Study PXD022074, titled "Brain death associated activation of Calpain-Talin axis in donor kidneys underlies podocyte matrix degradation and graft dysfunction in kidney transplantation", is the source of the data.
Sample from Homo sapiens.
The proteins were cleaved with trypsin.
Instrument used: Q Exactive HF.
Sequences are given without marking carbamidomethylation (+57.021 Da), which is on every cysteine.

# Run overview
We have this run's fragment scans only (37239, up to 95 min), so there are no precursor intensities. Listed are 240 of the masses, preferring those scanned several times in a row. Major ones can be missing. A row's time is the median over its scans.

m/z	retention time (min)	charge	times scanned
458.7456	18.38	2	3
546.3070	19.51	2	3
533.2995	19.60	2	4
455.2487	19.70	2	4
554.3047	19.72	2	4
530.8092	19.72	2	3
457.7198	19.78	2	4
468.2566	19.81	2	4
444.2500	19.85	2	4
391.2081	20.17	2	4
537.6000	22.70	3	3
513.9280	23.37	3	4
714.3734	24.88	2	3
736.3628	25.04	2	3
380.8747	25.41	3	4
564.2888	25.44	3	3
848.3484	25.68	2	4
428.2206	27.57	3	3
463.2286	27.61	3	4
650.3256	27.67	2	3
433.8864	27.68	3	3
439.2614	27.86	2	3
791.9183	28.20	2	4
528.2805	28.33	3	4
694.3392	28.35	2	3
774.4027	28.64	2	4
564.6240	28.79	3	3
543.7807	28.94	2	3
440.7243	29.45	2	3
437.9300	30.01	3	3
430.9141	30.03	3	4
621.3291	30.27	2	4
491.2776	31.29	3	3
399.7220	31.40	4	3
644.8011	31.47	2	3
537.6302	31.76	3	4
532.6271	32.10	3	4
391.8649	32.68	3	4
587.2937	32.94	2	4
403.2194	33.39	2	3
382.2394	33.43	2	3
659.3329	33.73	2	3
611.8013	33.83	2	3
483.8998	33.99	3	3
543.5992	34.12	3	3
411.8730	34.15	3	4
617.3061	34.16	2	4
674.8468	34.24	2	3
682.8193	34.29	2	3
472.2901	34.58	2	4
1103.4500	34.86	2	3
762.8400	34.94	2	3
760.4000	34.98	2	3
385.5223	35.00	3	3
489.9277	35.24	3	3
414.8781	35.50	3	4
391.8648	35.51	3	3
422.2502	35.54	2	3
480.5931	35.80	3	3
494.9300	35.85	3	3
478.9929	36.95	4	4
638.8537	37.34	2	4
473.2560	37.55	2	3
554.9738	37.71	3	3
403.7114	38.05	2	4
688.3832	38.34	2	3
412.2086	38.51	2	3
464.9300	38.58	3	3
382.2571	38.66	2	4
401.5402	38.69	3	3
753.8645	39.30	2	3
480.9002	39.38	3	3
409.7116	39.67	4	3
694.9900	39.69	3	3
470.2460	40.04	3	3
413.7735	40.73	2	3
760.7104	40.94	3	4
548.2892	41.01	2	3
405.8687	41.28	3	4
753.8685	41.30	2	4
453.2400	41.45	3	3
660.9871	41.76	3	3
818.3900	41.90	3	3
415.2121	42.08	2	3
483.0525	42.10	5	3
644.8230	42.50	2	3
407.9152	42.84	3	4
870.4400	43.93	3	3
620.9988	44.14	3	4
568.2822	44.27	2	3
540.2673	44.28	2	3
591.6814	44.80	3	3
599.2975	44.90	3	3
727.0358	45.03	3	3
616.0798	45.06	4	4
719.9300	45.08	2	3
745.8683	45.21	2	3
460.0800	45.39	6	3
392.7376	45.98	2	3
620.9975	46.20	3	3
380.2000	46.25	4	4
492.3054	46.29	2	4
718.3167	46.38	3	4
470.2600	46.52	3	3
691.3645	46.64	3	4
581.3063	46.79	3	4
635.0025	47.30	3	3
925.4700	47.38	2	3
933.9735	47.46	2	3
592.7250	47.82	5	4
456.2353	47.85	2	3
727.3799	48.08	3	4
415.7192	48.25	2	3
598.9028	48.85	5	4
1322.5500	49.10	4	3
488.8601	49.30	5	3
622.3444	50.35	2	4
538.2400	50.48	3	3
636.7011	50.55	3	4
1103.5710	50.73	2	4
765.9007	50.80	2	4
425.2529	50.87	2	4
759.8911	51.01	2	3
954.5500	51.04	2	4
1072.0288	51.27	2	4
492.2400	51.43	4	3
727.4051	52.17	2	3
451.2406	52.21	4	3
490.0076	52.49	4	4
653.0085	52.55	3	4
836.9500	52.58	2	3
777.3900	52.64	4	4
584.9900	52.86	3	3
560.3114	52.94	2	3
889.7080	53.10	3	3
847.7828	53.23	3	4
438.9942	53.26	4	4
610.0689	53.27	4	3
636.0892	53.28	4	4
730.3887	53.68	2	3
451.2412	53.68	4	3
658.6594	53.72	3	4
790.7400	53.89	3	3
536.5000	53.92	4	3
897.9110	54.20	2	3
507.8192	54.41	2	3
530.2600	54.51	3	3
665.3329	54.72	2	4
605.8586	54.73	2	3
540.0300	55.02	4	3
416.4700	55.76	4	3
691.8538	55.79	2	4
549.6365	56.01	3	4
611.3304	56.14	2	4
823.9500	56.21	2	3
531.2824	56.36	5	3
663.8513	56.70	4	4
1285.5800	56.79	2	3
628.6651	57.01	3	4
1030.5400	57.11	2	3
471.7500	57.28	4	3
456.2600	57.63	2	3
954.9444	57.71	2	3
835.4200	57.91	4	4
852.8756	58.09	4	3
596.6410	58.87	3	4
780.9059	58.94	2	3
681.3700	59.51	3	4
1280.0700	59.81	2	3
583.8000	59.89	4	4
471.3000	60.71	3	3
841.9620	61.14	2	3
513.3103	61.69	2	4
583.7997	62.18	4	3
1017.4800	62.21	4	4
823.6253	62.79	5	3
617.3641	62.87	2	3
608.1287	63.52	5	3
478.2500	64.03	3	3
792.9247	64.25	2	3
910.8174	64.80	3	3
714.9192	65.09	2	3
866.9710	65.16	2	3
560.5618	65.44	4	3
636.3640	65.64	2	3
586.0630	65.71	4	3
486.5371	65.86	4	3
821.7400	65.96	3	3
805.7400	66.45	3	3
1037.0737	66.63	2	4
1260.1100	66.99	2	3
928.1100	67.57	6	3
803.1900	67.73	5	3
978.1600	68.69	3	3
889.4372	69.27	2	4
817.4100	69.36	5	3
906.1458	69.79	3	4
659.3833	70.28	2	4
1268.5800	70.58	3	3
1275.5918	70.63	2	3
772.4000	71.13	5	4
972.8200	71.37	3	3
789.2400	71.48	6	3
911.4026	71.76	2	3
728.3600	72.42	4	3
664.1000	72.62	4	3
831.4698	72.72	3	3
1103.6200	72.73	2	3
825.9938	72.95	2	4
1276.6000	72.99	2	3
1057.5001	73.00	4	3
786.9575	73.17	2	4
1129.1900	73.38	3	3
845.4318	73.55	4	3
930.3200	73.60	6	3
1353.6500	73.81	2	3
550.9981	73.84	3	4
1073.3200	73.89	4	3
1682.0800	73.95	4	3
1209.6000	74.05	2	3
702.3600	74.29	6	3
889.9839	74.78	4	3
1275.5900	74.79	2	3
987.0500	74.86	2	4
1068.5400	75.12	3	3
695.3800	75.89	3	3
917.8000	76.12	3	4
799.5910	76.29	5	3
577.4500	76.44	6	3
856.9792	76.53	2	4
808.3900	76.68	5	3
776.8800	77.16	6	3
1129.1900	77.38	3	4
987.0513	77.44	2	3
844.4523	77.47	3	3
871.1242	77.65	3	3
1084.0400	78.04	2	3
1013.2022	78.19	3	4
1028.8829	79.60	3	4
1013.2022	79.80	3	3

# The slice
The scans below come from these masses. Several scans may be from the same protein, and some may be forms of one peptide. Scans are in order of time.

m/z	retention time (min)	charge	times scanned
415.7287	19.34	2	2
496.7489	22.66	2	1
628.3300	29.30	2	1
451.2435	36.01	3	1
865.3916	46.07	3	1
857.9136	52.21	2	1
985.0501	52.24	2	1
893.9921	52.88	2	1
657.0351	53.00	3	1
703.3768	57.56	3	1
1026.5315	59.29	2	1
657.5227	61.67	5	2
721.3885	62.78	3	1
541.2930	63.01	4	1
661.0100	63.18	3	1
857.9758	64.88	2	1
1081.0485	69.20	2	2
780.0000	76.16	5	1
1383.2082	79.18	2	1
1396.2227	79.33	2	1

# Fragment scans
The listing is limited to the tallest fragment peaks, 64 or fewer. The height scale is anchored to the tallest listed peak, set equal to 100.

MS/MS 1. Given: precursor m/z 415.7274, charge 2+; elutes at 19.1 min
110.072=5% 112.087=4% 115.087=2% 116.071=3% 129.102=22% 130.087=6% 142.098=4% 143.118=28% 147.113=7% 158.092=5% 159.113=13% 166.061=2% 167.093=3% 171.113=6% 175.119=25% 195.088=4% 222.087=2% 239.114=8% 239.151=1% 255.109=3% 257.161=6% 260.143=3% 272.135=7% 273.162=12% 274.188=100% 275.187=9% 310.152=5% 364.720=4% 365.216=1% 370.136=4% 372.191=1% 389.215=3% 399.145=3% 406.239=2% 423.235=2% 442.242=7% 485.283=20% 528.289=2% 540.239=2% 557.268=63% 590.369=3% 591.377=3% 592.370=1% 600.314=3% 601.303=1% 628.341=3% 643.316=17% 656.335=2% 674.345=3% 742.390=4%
Candidate: AVDRDVR (99%)
Fragment ions:
110.072=5%[?] 112.087=4%[immonium R-NH3] 115.087=2%[?] 116.071=3%[?] 129.102=22%[?] 130.087=6%[?] 142.098=4%[?] 143.118=28%[a2] 147.113=7%[?] 158.092=5%[y1-NH3] 159.113=13%[?] 166.061=2%[?] 167.093=3%[?] 171.113=6%[b2] 175.119=25%[y1] 195.088=4%[?] 222.087=2%[?] 239.114=8%[?] 239.151=1%[?] 255.109=3%[?] 257.161=6%[y2-NH3] 260.143=3%[?] 272.135=7%[internal-DR] 273.162=12%[y4++] 274.188=100%[y2] 275.187=9%[?] 310.152=5%[?] 364.720=4%[?] 365.216=1%[?] 370.136=4%[?] 372.191=1%[y3-NH3] 389.215=3%[y3] 399.145=3%[?] 406.239=2%[?] 423.235=2%[?] 442.242=7%[b4] 485.283=20%[?] 528.289=2%[y4-NH3] 540.239=2%[b5-NH3] 557.268=63%[b5] 590.369=3%[?] 591.377=3%[?] 592.370=1%[?] 600.314=3%[?] 601.303=1%[?] 628.341=3%[a6] 643.316=17%[y5-NH3] 656.335=2%[b6] 674.345=3%[?] 742.390=4%[y6-NH3]

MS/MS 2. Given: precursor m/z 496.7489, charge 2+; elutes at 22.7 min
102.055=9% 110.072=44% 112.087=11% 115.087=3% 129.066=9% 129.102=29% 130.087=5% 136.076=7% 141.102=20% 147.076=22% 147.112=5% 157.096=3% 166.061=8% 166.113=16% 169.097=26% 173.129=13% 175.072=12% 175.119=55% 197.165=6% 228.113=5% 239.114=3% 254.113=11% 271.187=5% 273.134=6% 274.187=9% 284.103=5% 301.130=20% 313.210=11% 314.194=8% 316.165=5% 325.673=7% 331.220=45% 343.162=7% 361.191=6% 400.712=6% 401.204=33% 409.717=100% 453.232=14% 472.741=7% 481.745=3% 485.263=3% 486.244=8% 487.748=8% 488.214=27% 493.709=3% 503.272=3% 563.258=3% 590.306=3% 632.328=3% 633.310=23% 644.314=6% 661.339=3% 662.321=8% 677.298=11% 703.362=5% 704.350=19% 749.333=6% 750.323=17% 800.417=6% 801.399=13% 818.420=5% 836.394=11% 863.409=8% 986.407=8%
Candidate: SSPAFGDRR (99%)
Fragment ions:
102.055=9%[?] 110.072=44%[?] 112.087=11%[immonium R-NH3] 115.087=3%[?] 129.066=9%[?] 129.102=29%[?] 130.087=5%[?] 136.076=7%[?] 141.102=20%[internal-PA-CO] 147.076=22%[a2] 147.112=5%[?] 157.096=3%[?] 166.061=8%[?] 166.113=16%[?] 169.097=26%[internal-PA] 173.129=13%[?] 175.072=12%[b2] 175.119=55%[y1] 197.165=6%[?] 228.113=5%[?] 239.114=3%[?] 254.113=11%[b3-H2O] 271.187=5%[?] 273.134=6%[?] 274.187=9%[?] 284.103=5%[?] 301.130=20%[?] 313.210=11%[y2-H2O] 314.194=8%[y2-NH3] 316.165=5%[internal-PAF] 325.673=7%[y5++] 331.220=45%[y2] 343.162=7%[b4] 361.191=6%[y6++] 400.712=6%[y7-H2O++] 401.204=33%[y7-NH3++] 409.717=100%[y7++] 453.232=14%[y8++] 472.741=7%[?] 481.745=3%[?] 485.263=3%[y4-H2O] 486.244=8%[y4-NH3] 487.748=8%[precursor-H2O++] 488.214=27%[internal-PAFGD] 493.709=3%[?] 503.272=3%[y4] 563.258=3%[?] 590.306=3%[?] 632.328=3%[y5-H2O] 633.310=23%[y5-NH3] 644.314=6%[internal-PAFGDR] 661.339=3%[?] 662.321=8%[?] 677.298=11%[?] 703.362=5%[y6-H2O] 704.350=19%[y6-NH3] 749.333=6%[?] 750.323=17%[?] 800.417=6%[y7-H2O] 801.399=13%[y7-NH3] 818.420=5%[y7] 836.394=11%[?] 863.409=8%[?] 986.407=8%[?]

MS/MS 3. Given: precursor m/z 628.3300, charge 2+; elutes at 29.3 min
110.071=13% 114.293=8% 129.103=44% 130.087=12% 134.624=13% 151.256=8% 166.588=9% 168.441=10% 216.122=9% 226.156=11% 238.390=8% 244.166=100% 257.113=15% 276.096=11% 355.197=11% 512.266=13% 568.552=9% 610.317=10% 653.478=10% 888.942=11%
Candidate: KPEDVDTVQPK (90%)
Fragment ions:
110.071=13%[?] 114.293=8%[?] 129.103=44%[y1-H2O] 130.087=12%[y1-NH3] 134.624=13%[?] 151.256=8%[?] 166.588=9%[?] 168.441=10%[?] 216.122=9%[?] 226.156=11%[b2] 238.390=8%[?] 244.166=100%[y2] 257.113=15%[?] 276.096=11%[?] 355.197=11%[b3] 512.266=13%[?] 568.552=9%[?] 610.317=10%[?] 653.478=10%[?] 888.942=11%[?]

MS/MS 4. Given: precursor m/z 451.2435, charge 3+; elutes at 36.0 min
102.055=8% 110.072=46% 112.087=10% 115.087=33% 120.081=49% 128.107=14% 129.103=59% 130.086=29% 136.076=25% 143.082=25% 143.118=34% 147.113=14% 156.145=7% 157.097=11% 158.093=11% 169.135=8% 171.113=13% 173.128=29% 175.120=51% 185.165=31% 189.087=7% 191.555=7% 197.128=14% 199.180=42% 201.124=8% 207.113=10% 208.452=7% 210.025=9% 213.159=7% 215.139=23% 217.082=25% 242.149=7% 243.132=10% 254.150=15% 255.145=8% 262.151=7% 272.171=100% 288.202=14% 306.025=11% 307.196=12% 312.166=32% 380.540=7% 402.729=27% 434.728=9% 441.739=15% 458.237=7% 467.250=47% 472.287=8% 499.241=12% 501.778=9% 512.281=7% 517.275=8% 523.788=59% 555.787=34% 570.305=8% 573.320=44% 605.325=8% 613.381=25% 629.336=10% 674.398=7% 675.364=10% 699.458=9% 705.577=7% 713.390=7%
Candidate: AAVLEAM[Oxidation]TAFRR (90%)
Fragment ions:
102.055=8%[immonium E] 110.072=46%[?] 112.087=10%[immonium R-NH3] 115.087=33%[a2] 120.081=49%[immonium F] 128.107=14%[?] 129.103=59%[?] 130.086=29%[?] 136.076=25%[?] 143.082=25%[b2] 143.118=34%[?] 147.113=14%[?] 156.145=7%[?] 157.097=11%[?] 158.093=11%[y1-NH3] 169.135=8%[?] 171.113=13%[?] 173.128=29%[?] 175.120=51%[y1] 185.165=31%[?] 189.087=7%[?] 191.555=7%[?] 197.128=14%[?] 199.180=42%[?] 201.124=8%[?] 207.113=10%[?] 208.452=7%[?] 210.025=9%[?] 213.159=7%[?] 215.139=23%[?] 217.082=25%[?] 242.149=7%[b3] 243.132=10%[?] 254.150=15%[?] 255.145=8%[?] 262.151=7%[?] 272.171=100%[?] 288.202=14%[?] 306.025=11%[?] 307.196=12%[?] 312.166=32%[?] 380.540=7%[?] 402.729=27%[y7-CH4SO++] 434.728=9%[y7++] 441.739=15%[?] 458.237=7%[?] 467.250=47%[y8-CH4SO++] 472.287=8%[?] 499.241=12%[y8++] 501.778=9%[?] 512.281=7%[?] 517.275=8%[?] 523.788=59%[y9-CH4SO++] 555.787=34%[y9++] 570.305=8%[?] 573.320=44%[?] 605.325=8%[y10++] 613.381=25%[?] 629.336=10%[?] 674.398=7%[?] 675.364=10%[?] 699.458=9%[?] 705.577=7%[?] 713.390=7%[?]

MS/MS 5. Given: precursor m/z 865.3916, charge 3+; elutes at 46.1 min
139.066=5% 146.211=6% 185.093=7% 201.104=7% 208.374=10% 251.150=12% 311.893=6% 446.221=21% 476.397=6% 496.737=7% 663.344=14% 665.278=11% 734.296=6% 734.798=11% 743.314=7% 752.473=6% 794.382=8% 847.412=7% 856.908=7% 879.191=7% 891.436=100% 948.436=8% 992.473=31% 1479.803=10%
Candidate: SPGTGEWHTFNDSSVTPMSSSQVR (90%)
Fragment ions:
139.066=5%[?] 146.211=6%[?] 185.093=7%[b2] 201.104=7%[?] 208.374=10%[?] 251.150=12%[?] 311.893=6%[?] 446.221=21%[y8++] 476.397=6%[?] 496.737=7%[?] 663.344=14%[y6] 665.278=11%[b12++] 734.296=6%[?] 734.798=11%[?] 743.314=7%[b14-H2O++] 752.473=6%[?] 794.382=8%[y7] 847.412=7%[?] 856.908=7%[?] 879.191=7%[?] 891.436=100%[y8] 948.436=8%[?] 992.473=31%[y9] 1479.803=10%[?]

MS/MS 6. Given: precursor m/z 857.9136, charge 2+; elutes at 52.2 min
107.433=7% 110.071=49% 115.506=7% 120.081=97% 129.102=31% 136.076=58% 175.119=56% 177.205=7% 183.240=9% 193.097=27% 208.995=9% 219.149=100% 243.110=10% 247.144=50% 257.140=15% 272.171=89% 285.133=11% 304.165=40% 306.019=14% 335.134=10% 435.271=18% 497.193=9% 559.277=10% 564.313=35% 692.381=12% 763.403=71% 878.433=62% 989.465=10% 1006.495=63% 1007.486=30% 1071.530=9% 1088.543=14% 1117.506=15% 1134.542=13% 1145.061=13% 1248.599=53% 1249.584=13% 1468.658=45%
Candidate: FVGYNQQDAQEFLR (99%)
Fragment ions:
107.433=7%[?] 110.071=49%[?] 115.506=7%[?] 120.081=97%[immonium F] 129.102=31%[?] 136.076=58%[immonium Y] 175.119=56%[y1] 177.205=7%[?] 183.240=9%[?] 193.097=27%[?] 208.995=9%[?] 219.149=100%[a2] 243.110=10%[internal-NQ] 247.144=50%[b2] 257.140=15%[?] 272.171=89%[?] 285.133=11%[?] 304.165=40%[b3] 306.019=14%[?] 335.134=10%[internal-GYN] 435.271=18%[y3] 497.193=9%[?] 559.277=10%[y9-NH3++] 564.313=35%[y4] 692.381=12%[y5] 763.403=71%[y6] 878.433=62%[y7] 989.465=10%[y8-NH3] 1006.495=63%[y8] 1007.486=30%[?] 1071.530=9%[?] 1088.543=14%[?] 1117.506=15%[y9-NH3] 1134.542=13%[y9] 1145.061=13%[?] 1248.599=53%[y10] 1249.584=13%[?] 1468.658=45%[y12]

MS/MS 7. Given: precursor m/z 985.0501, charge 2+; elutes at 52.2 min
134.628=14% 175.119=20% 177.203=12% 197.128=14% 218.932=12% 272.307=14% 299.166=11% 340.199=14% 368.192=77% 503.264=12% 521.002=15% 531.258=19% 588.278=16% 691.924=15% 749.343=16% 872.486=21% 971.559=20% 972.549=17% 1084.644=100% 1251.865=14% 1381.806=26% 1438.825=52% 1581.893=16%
Candidate: [Delta:H(2)C(2)]-LGGNYGPTVLVQQEALKR (40%)
Fragment ions:
134.628=14%[?] 175.119=20%[y1] 177.203=12%[?] 197.128=14%[b2] 218.932=12%[?] 272.307=14%[?] 299.166=11%[?] 340.199=14%[a4] 368.192=77%[b4] 503.264=12%[a5] 521.002=15%[?] 531.258=19%[b5] 588.278=16%[b6] 691.924=15%[?] 749.343=16%[?] 872.486=21%[y7] 971.559=20%[y8] 972.549=17%[?] 1084.644=100%[y9] 1251.865=14%[?] 1381.806=26%[y12] 1438.825=52%[y13] 1581.893=16%[?]

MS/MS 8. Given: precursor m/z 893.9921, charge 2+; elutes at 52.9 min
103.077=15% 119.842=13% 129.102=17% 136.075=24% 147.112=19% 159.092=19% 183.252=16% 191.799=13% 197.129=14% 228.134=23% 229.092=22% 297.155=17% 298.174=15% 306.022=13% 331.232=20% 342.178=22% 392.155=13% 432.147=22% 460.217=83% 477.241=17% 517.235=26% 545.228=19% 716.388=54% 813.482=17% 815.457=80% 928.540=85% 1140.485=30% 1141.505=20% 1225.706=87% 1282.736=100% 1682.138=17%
Candidate: LGGNYGPTVLVQQEALK (99%)
Fragment ions:
103.077=15%[?] 119.842=13%[?] 129.102=17%[y1-H2O] 136.075=24%[immonium Y] 147.112=19%[y1] 159.092=19%[?] 183.252=16%[?] 191.799=13%[?] 197.129=14%[?] 228.134=23%[b3] 229.092=22%[internal-GGN] 297.155=17%[?] 298.174=15%[internal-PTV] 306.022=13%[?] 331.232=20%[y3] 342.178=22%[b4] 392.155=13%[internal-GGNY] 432.147=22%[?] 460.217=83%[?] 477.241=17%[?] 517.235=26%[?] 545.228=19%[b6-NH3] 716.388=54%[y6] 813.482=17%[?] 815.457=80%[y7] 928.540=85%[y8] 1140.485=30%[?] 1141.505=20%[?] 1225.706=87%[y11] 1282.736=100%[y12] 1682.138=17%[?]

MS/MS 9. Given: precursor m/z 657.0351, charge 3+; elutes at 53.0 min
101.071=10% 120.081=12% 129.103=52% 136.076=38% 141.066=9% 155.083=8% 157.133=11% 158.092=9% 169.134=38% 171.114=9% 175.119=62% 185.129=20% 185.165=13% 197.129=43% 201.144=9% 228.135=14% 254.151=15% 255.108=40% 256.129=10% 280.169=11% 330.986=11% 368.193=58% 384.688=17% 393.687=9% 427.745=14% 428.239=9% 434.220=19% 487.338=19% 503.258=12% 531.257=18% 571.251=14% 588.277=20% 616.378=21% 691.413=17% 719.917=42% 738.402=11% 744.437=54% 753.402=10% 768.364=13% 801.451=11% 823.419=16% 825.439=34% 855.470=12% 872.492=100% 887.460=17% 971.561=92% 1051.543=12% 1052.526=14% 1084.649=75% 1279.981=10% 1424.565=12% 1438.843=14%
Candidate: [Delta:H(2)C(2)]-LGGNYGPTVLVQQEALKR (85%)
Fragment ions:
101.071=10%[immonium Q] 120.081=12%[?] 129.103=52%[?] 136.076=38%[immonium Y] 141.066=9%[?] 155.083=8%[internal-GP] 157.133=11%[internal-AL-CO] 158.092=9%[y1-NH3] 169.134=38%[a2] 171.114=9%[?] 175.119=62%[y1] 185.129=20%[internal-AL] 185.165=13%[?] 197.129=43%[b2] 201.144=9%[?] 228.135=14%[internal-VQ] 254.151=15%[b3] 255.108=40%[?] 256.129=10%[internal-GPT] 280.169=11%[?] 330.986=11%[?] 368.193=58%[b4] 384.688=17%[?] 393.687=9%[?] 427.745=14%[y7-H2O++] 428.239=9%[y7-NH3++] 434.220=19%[?] 487.338=19%[y4] 503.258=12%[a5] 531.257=18%[b5] 571.251=14%[b6-NH3] 588.277=20%[b6] 616.378=21%[y5] 691.413=17%[y12++] 719.917=42%[y13++] 738.402=11%[?] 744.437=54%[y6] 753.402=10%[?] 768.364=13%[b8-H2O] 801.451=11%[y14++] 823.419=16%[?] 825.439=34%[?] 855.470=12%[y7-NH3] 872.492=100%[y7] 887.460=17%[?] 971.561=92%[y8] 1051.543=12%[?] 1052.526=14%[?] 1084.649=75%[y9] 1279.981=10%[?] 1424.565=12%[?] 1438.843=14%[y13]

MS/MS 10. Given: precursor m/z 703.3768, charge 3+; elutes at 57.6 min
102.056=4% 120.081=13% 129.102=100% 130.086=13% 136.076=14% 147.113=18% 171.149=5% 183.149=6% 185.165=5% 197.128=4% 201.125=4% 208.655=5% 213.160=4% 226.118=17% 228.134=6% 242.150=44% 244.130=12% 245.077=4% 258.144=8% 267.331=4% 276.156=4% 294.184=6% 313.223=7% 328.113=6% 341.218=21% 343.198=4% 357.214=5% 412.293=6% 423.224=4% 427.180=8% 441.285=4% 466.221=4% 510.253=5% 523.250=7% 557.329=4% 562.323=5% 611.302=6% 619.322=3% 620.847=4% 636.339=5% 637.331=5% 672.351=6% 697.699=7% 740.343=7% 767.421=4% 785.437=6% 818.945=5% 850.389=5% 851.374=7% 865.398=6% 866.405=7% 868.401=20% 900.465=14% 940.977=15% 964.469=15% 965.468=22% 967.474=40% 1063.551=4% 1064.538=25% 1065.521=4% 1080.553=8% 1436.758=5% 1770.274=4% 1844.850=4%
Candidate: KVDETVLDKIVQETSFEK (99%)
Fragment ions:
102.056=4%[immonium E] 120.081=13%[immonium F] 129.102=100%[y1-H2O] 130.086=13%[y1-NH3] 136.076=14%[?] 147.113=18%[y1] 171.149=5%[?] 183.149=6%[?] 185.165=5%[?] 197.128=4%[?] 201.125=4%[?] 208.655=5%[?] 213.160=4%[?] 226.118=17%[?] 228.134=6%[?] 242.150=44%[?] 244.130=12%[?] 245.077=4%[?] 258.144=8%[y2-H2O] 267.331=4%[?] 276.156=4%[y2] 294.184=6%[?] 313.223=7%[?] 328.113=6%[?] 341.218=21%[?] 343.198=4%[b3] 357.214=5%[internal-LDK] 412.293=6%[?] 423.224=4%[y3] 427.180=8%[?] 441.285=4%[?] 466.221=4%[?] 510.253=5%[y4] 523.250=7%[?] 557.329=4%[?] 562.323=5%[b10-H2O++] 611.302=6%[y5] 619.322=3%[?] 620.847=4%[?] 636.339=5%[?] 637.331=5%[?] 672.351=6%[b6] 697.699=7%[precursor-NH3+++] 740.343=7%[y6] 767.421=4%[b7-H2O] 785.437=6%[b7] 818.945=5%[y14++] 850.389=5%[y7-H2O] 851.374=7%[y7-NH3] 865.398=6%[?] 866.405=7%[?] 868.401=20%[y7] 900.465=14%[b8] 940.977=15%[y16++] 964.469=15%[?] 965.468=22%[?] 967.474=40%[y8] 1063.551=4%[?] 1064.538=25%[?] 1065.521=4%[?] 1080.553=8%[y9] 1436.758=5%[y12] 1770.274=4%[?] 1844.850=4%[?]
Looks chimeric with: GALVVVNDLGGDFK (2+), giving b3 242.150, b4 341.218, y5 523.250, y8 865.398, y9 964.469

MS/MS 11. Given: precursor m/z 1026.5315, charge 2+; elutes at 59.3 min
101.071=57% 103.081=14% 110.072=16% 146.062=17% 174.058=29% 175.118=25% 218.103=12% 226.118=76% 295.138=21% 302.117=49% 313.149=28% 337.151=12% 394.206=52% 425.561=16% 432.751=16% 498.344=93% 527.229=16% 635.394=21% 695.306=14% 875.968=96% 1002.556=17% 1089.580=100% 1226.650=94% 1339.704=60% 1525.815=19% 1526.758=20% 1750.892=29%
Candidate: [Acetyl]-MQPQSVLHSGYFHPLLR (99%)
Fragment ions:
101.071=57%[immonium Q] 103.081=14%[?] 110.072=16%[immonium H] 146.062=17%[a1] 174.058=29%[b1] 175.118=25%[y1] 218.103=12%[?] 226.118=76%[internal-QP] 295.138=21%[internal-PQS-H2O] 302.117=49%[b2] 313.149=28%[internal-PQS] 337.151=12%[?] 394.206=52%[?] 425.561=16%[?] 432.751=16%[?] 498.344=93%[y4] 527.229=16%[b4] 635.394=21%[y5] 695.306=14%[b6-H2O] 875.968=96%[y15++] 1002.556=17%[y8] 1089.580=100%[y9] 1226.650=94%[y10] 1339.704=60%[y11] 1525.815=19%[y13] 1526.758=20%[?] 1750.892=29%[?]

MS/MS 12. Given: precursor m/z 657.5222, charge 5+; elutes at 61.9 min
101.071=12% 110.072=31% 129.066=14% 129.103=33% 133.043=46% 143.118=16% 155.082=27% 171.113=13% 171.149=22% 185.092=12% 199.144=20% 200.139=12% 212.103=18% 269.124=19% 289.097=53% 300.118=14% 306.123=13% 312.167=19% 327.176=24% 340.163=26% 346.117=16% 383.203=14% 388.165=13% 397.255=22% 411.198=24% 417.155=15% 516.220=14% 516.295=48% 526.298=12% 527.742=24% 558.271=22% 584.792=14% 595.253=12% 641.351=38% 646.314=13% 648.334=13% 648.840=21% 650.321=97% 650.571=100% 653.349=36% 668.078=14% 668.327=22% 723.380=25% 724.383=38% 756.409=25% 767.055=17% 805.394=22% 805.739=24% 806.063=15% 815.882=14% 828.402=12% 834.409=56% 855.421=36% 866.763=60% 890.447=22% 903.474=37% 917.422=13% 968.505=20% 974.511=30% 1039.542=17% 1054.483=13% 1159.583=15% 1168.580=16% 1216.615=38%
Candidate: AGCQVVAPSDMMDGRVEAIKEALMAHGLGNR (99%)
Fragment ions:
101.071=12%[a2] 110.072=31%[immonium H] 129.066=14%[b2] 129.103=33%[?] 133.043=46%[immonium C(cam)] 143.118=16%[internal-VA-CO] 155.082=27%[?] 171.113=13%[internal-VA] 171.149=22%[internal-VV-CO] 185.092=12%[internal-PS] 199.144=20%[internal-VV] 200.139=12%[?] 212.103=18%[?] 269.124=19%[?] 289.097=53%[b3] 300.118=14%[internal-PSD] 306.123=13%[?] 312.167=19%[?] 327.176=24%[y6++] 340.163=26%[?] 346.117=16%[internal-GCQ] 383.203=14%[?] 388.165=13%[internal-CQV] 397.255=22%[?] 411.198=24%[?] 417.155=15%[b4] 516.220=14%[b5] 516.295=48%[y5] 526.298=12%[?] 527.742=24%[?] 558.271=22%[?] 584.792=14%[y11++] 595.253=12%[?] 641.351=38%[y18+++] 646.314=13%[?] 648.334=13%[?] 648.840=21%[y12++] 650.321=97%[?] 650.571=100%[?] 653.349=36%[y6] 668.078=14%[?] 668.327=22%[b7-H2O] 723.380=25%[y20+++] 724.383=38%[y7] 756.409=25%[?] 767.055=17%[y21+++] 805.394=22%[y22+++] 805.739=24%[?] 806.063=15%[?] 815.882=14%[?] 828.402=12%[?] 834.409=56%[y23+++] 855.421=36%[y8] 866.763=60%[y24+++] 890.447=22%[y25+++] 903.474=37%[?] 917.422=13%[?] 968.505=20%[y9] 974.511=30%[?] 1039.542=17%[y10] 1054.483=13%[?] 1159.583=15%[?] 1168.580=16%[y11] 1216.615=38%[?]

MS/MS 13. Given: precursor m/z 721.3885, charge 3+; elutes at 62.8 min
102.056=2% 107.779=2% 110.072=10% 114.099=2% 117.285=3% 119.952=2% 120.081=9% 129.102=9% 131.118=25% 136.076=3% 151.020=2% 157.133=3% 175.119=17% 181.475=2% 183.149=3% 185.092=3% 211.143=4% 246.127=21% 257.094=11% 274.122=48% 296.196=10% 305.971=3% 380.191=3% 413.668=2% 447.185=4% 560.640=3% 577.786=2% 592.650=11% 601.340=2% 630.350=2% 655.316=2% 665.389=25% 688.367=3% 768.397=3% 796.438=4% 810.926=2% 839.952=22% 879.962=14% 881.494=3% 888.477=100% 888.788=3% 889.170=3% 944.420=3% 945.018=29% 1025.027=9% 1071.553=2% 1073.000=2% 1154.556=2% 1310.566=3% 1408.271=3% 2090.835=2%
Candidate: LCLPSFDKLELLECIRR (99%)
Fragment ions:
102.056=2%[immonium E] 107.779=2%[?] 110.072=10%[?] 114.099=2%[?] 117.285=3%[?] 119.952=2%[?] 120.081=9%[immonium F] 129.102=9%[?] 131.118=25%[?] 136.076=3%[?] 151.020=2%[?] 157.133=3%[?] 175.119=17%[y1] 181.475=2%[?] 183.149=3%[internal-LP-CO] 185.092=3%[internal-PS] 211.143=4%[internal-LP] 246.127=21%[a2] 257.094=11%[?] 274.122=48%[b2] 296.196=10%[?] 305.971=3%[?] 380.191=3%[?] 413.668=2%[?] 447.185=4%[internal-PSFD] 560.640=3%[?] 577.786=2%[?] 592.650=11%[y14+++] 601.340=2%[y9++] 630.350=2%[y15+++] 655.316=2%[?] 665.389=25%[y10++] 688.367=3%[internal-PSFDKL] 768.397=3%[?] 796.438=4%[y12++] 810.926=2%[?] 839.952=22%[y13++] 879.962=14%[y14-NH3++] 881.494=3%[?] 888.477=100%[y14++] 888.788=3%[?] 889.170=3%[?] 944.420=3%[?] 945.018=29%[y15++] 1025.027=9%[y16++] 1071.553=2%[y8-NH3] 1073.000=2%[?] 1154.556=2%[?] 1310.566=3%[?] 1408.271=3%[?] 2090.835=2%[?]

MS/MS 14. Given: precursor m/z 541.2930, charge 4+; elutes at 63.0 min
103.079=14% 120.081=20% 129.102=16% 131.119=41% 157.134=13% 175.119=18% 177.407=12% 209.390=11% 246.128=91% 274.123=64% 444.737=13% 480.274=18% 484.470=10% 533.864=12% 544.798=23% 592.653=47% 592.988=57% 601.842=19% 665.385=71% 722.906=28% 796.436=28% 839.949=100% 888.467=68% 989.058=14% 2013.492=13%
Same neutral mass as scan 13, in a different charge state and at about the same time. Shared peaks include that scan's b2, y1, y10++, y12++, y13++, y14++ and y14+++.
Candidate: LCLPSFDKLELLECIRR (99%)
Fragment ions:
103.079=14%[?] 120.081=20%[immonium F] 129.102=16%[?] 131.119=41%[?] 157.134=13%[?] 175.119=18%[y1] 177.407=12%[?] 209.390=11%[?] 246.128=91%[a2] 274.123=64%[b2] 444.737=13%[?] 480.274=18%[y7++] 484.470=10%[?] 533.864=12%[?] 544.798=23%[y8++] 592.653=47%[y14+++] 592.988=57%[y14+++ 13C] 601.842=19%[?] 665.385=71%[y10++] 722.906=28%[y11++] 796.436=28%[y12++] 839.949=100%[y13++] 888.467=68%[y14++] 989.058=14%[?] 2013.492=13%[?]

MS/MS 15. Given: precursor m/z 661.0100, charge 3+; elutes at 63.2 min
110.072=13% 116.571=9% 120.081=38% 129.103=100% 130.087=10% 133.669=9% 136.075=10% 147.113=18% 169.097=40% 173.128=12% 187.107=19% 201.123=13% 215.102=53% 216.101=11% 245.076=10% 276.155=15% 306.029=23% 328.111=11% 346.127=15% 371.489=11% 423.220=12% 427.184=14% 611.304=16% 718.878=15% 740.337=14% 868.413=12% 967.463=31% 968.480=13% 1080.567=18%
Candidate: VDETVLDKIVQETSFEK selected as M+1 (99%)
Fragment ions:
110.072=13%[?] 116.571=9%[?] 120.081=38%[immonium F] 129.103=100%[y1-H2O] 130.087=10%[y1-NH3] 133.669=9%[?] 136.075=10%[?] 147.113=18%[y1] 169.097=40%[?] 173.128=12%[internal-TV-CO] 187.107=19%[a2] 201.123=13%[internal-TV] 215.102=53%[b2] 216.101=11%[?] 245.076=10%[internal-DE] 276.155=15%[y2] 306.029=23%[?] 328.111=11%[?] 346.127=15%[?] 371.489=11%[?] 423.220=12%[y3] 427.184=14%[b4-H2O] 611.304=16%[y5] 718.878=15%[y12++] 740.337=14%[y6] 868.413=12%[y7] 967.463=31%[y8] 968.480=13%[?] 1080.567=18%[y9]

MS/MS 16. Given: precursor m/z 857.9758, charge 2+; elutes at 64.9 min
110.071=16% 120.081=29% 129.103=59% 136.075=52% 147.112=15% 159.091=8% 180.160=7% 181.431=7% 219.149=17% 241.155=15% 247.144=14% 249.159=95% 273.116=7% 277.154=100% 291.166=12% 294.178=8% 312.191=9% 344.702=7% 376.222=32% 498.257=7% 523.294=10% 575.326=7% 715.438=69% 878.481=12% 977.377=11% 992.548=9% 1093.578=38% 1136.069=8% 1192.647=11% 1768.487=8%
Candidate: YIVFVTNYPLTISGK (99%)
Fragment ions:
110.071=16%[?] 120.081=29%[immonium F] 129.103=59%[y1-H2O] 136.075=52%[immonium Y] 147.112=15%[y1] 159.091=8%[?] 180.160=7%[?] 181.431=7%[?] 219.149=17%[internal-VF-CO] 241.155=15%[?] 247.144=14%[internal-VF] 249.159=95%[a2] 273.116=7%[?] 277.154=100%[b2] 291.166=12%[y3] 294.178=8%[internal-PLT-H2O] 312.191=9%[internal-PLT] 344.702=7%[?] 376.222=32%[b3] 498.257=7%[?] 523.294=10%[b4] 575.326=7%[?] 715.438=69%[y7] 878.481=12%[y8] 977.377=11%[?] 992.548=9%[y9] 1093.578=38%[y10] 1136.069=8%[?] 1192.647=11%[y11] 1768.487=8%[?]

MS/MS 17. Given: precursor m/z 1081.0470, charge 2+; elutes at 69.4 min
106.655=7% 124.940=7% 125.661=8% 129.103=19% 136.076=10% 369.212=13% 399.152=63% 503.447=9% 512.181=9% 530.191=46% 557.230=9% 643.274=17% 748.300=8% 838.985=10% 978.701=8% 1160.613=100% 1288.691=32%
Candidate: [Delta:H(2)C(2)]-EGADMLMVKPGMPYLDIVR (40%)
Fragment ions:
106.655=7%[?] 124.940=7%[?] 125.661=8%[?] 129.103=19%[?] 136.076=10%[immonium Y] 369.212=13%[?] 399.152=63%[b4] 503.447=9%[?] 512.181=9%[b5-H2O] 530.191=46%[b5] 557.230=9%[?] 643.274=17%[b6] 748.300=8%[?] 838.985=10%[?] 978.701=8%[?] 1160.613=100%[y10] 1288.691=32%[?]

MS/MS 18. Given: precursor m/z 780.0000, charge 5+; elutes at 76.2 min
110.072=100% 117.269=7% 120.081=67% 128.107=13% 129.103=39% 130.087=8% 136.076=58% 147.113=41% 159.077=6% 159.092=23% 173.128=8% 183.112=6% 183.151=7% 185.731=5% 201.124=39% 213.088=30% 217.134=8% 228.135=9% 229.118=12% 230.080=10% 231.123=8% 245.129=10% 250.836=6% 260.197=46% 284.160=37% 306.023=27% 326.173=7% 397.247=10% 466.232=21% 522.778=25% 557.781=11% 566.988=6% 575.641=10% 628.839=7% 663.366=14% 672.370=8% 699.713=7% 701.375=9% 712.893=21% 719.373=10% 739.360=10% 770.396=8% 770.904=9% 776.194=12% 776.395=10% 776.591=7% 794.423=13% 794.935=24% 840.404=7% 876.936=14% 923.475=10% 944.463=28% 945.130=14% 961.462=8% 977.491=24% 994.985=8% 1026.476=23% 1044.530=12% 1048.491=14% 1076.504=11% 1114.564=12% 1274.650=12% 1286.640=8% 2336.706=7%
Candidate: EVKDKHPDLPLAVYHVSGEFAM[Oxidation]LWHGAQAGAFDLK selected as M+3 (50%); EVKDKHPDLPLAVYHVSGEFAMLW[Oxidation]HGAQAGAFDLK selected as M+3 (5%)
These differ only in where the modification sits.
Fragment ions for the first candidate:
110.072=100%[immonium H] 117.269=7%[?] 120.081=67%[immonium F] 128.107=13%[?] 129.103=39%[y1-H2O] 130.087=8%[y1-NH3] 136.076=58%[immonium Y] 147.113=41%[y1] 159.077=6%[?] 159.092=23%[immonium W] 173.128=8%[?] 183.112=6%[?] 183.151=7%[?] 185.731=5%[?] 201.124=39%[a2] 213.088=30%[internal-PD] 217.134=8%[?] 228.135=9%[?] 229.118=12%[b2] 230.080=10%[?] 231.123=8%[?] 245.129=10%[?] 250.836=6%[?] 260.197=46%[y2] 284.160=37%[?] 306.023=27%[?] 326.173=7%[internal-PDL] 397.247=10%[?] 466.232=21%[b8-H2O++] 522.778=25%[b9-H2O++] 557.781=11%[y11++] 566.988=6%[?] 575.641=10%[?] 628.839=7%[?] 663.366=14%[b12-H2O++] 672.370=8%[b12++] 699.713=7%[?] 701.375=9%[?] 712.893=21%[b13-H2O++] 719.373=10%[b6-H2O] 739.360=10%[?] 770.396=8%[?] 770.904=9%[?] 776.194=12%[?] 776.395=10%[?] 776.591=7%[?] 794.423=13%[b14-H2O++] 794.935=24%[b14-NH3++] 840.404=7%[?] 876.936=14%[?] 923.475=10%[?] 944.463=28%[y26+++] 945.130=14%[?] 961.462=8%[?] 977.491=24%[y10] 994.985=8%[?] 1026.476=23%[y19++] 1044.530=12%[b9-H2O] 1048.491=14%[?] 1076.504=11%[?] 1114.564=12%[y11] 1274.650=12%[?] 1286.640=8%[?] 2336.706=7%[?]

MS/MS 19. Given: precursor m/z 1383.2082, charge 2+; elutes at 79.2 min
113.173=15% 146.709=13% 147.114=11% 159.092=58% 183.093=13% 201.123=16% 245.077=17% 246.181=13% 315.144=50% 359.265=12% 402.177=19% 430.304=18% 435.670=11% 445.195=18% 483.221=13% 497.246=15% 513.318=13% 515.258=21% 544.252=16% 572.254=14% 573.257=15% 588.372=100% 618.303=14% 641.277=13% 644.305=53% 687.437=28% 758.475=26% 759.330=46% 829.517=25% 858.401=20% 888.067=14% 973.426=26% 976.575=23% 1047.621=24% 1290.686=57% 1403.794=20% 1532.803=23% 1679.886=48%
Candidate: AGWSLEDVDIFEINEAFAAVSAAIVK (99%)
Fragment ions:
113.173=15%[?] 146.709=13%[?] 147.114=11%[y1] 159.092=58%[immonium W] 183.093=13%[?] 201.123=16%[internal-SL] 245.077=17%[internal-ED] 246.181=13%[y2] 315.144=50%[b3] 359.265=12%[y3] 402.177=19%[b4] 430.304=18%[y4] 435.670=11%[?] 445.195=18%[internal-SLED] 483.221=13%[?] 497.246=15%[b5-H2O] 513.318=13%[?] 515.258=21%[b5] 544.252=16%[?] 572.254=14%[?] 573.257=15%[?] 588.372=100%[y6] 618.303=14%[?] 641.277=13%[?] 644.305=53%[b6] 687.437=28%[y7] 758.475=26%[y8] 759.330=46%[b7] 829.517=25%[y9] 858.401=20%[b8] 888.067=14%[?] 973.426=26%[b9] 976.575=23%[y10] 1047.621=24%[y11] 1290.686=57%[y13] 1403.794=20%[y14] 1532.803=23%[?] 1679.886=48%[y16]

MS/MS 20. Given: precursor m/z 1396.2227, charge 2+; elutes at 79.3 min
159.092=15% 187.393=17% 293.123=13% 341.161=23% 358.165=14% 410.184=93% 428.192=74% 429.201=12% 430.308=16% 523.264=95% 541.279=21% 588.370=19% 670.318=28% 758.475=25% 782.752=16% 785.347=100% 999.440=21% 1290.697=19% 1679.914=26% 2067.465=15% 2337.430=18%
Candidate: [Delta:H(2)C(2)]-AGWSLEDVDIFEINEAFAAVSAAIVK (40%)
Fragment ions:
159.092=15%[immonium W] 187.393=17%[?] 293.123=13%[?] 341.161=23%[b3] 358.165=14%[?] 410.184=93%[b4-H2O] 428.192=74%[b4] 429.201=12%[?] 430.308=16%[y4] 523.264=95%[b5-H2O] 541.279=21%[b5] 588.370=19%[y6] 670.318=28%[b6] 758.475=25%[y8] 782.752=16%[?] 785.347=100%[b7] 999.440=21%[b9] 1290.697=19%[y13] 1679.914=26%[y16] 2067.465=15%[?] 2337.430=18%[?]

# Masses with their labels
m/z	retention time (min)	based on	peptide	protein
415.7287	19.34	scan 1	AVDRDVR	ALAD
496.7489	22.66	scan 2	SSPAFGDRR	ALAD
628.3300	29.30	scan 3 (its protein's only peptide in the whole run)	KPEDVDTVQPK	ZBTB40 (rests on one peptide)
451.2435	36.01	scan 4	AAVLEAM[Oxidation]TAFRR	ALAD
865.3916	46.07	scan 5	SPGTGEWHTFNDSSVTPMSSSQVR	USP2
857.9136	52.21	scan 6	FVGYNQQDAQEFLR	USP2
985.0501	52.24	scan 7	[Delta:H(2)C(2)]-LGGNYGPTVLVQQEALKR (only a guess)	BCAT2, if the peptide is right
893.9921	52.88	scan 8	LGGNYGPTVLVQQEALK	BCAT2
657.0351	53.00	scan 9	[Delta:H(2)C(2)]-LGGNYGPTVLVQQEALKR	BCAT2
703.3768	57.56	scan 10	KVDETVLDKIVQETSFEK	SULT1C2
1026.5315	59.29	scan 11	[Acetyl]-MQPQSVLHSGYFHPLLR	ALAD
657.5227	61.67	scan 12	AGCQVVAPSDMMDGRVEAIKEALMAHGLGNR	ALAD
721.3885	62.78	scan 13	LCLPSFDKLELLECIRR	BCAT2
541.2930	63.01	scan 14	LCLPSFDKLELLECIRR	BCAT2
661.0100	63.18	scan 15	VDETVLDKIVQETSFEK selected as M+1	SULT1C2
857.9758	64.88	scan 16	YIVFVTNYPLTISGK	ACSF2
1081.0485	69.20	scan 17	[Delta:H(2)C(2)]-EGADMLMVKPGMPYLDIVR (only a guess)	ALAD, if the peptide is right
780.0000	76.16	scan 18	EVKDKHPDLPLAVYHVSGEFAM[Oxidation]LWHGAQAGAFDLK selected as M+3 (uncertain)	ALAD, if the peptide is right
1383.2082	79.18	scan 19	AGWSLEDVDIFEINEAFAAVSAAIVK	ACAT2
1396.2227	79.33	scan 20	[Delta:H(2)C(2)]-AGWSLEDVDIFEINEAFAAVSAAIVK (only a guess)	ACAT2, if the peptide is right

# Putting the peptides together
- Scans 1, 2, 4, 11 and 12: 5 peptides of Delta-aminolevulinic acid dehydratase (ALAD, P13716). These scans cover residues 1-17, 160-190, 214-222, 237-243 and 298-309 of its 330 residues. Scans 17 and 18 may belong here too.
- Scans 5 and 6: 2 peptides of Ubiquitin carboxyl-terminal hydrolase 2 (USP2, O75604). These scans cover residues 350-363 and 564-587 of its 605 residues.
- Scans 8, 9, 13 and 14: 3 peptides of Branched-chain-amino-acid aminotransferase, mitochondrial (BCAT2, O15382). These scans cover residues 134-150 and 230-247 of its 392 residues. Scan 7 may belong here too.
- Scans 10 and 15: 2 peptides of Sulfotransferase 1C2 (SULT1C2, O00338). These scans cover residues 215-232 of its 296 residues.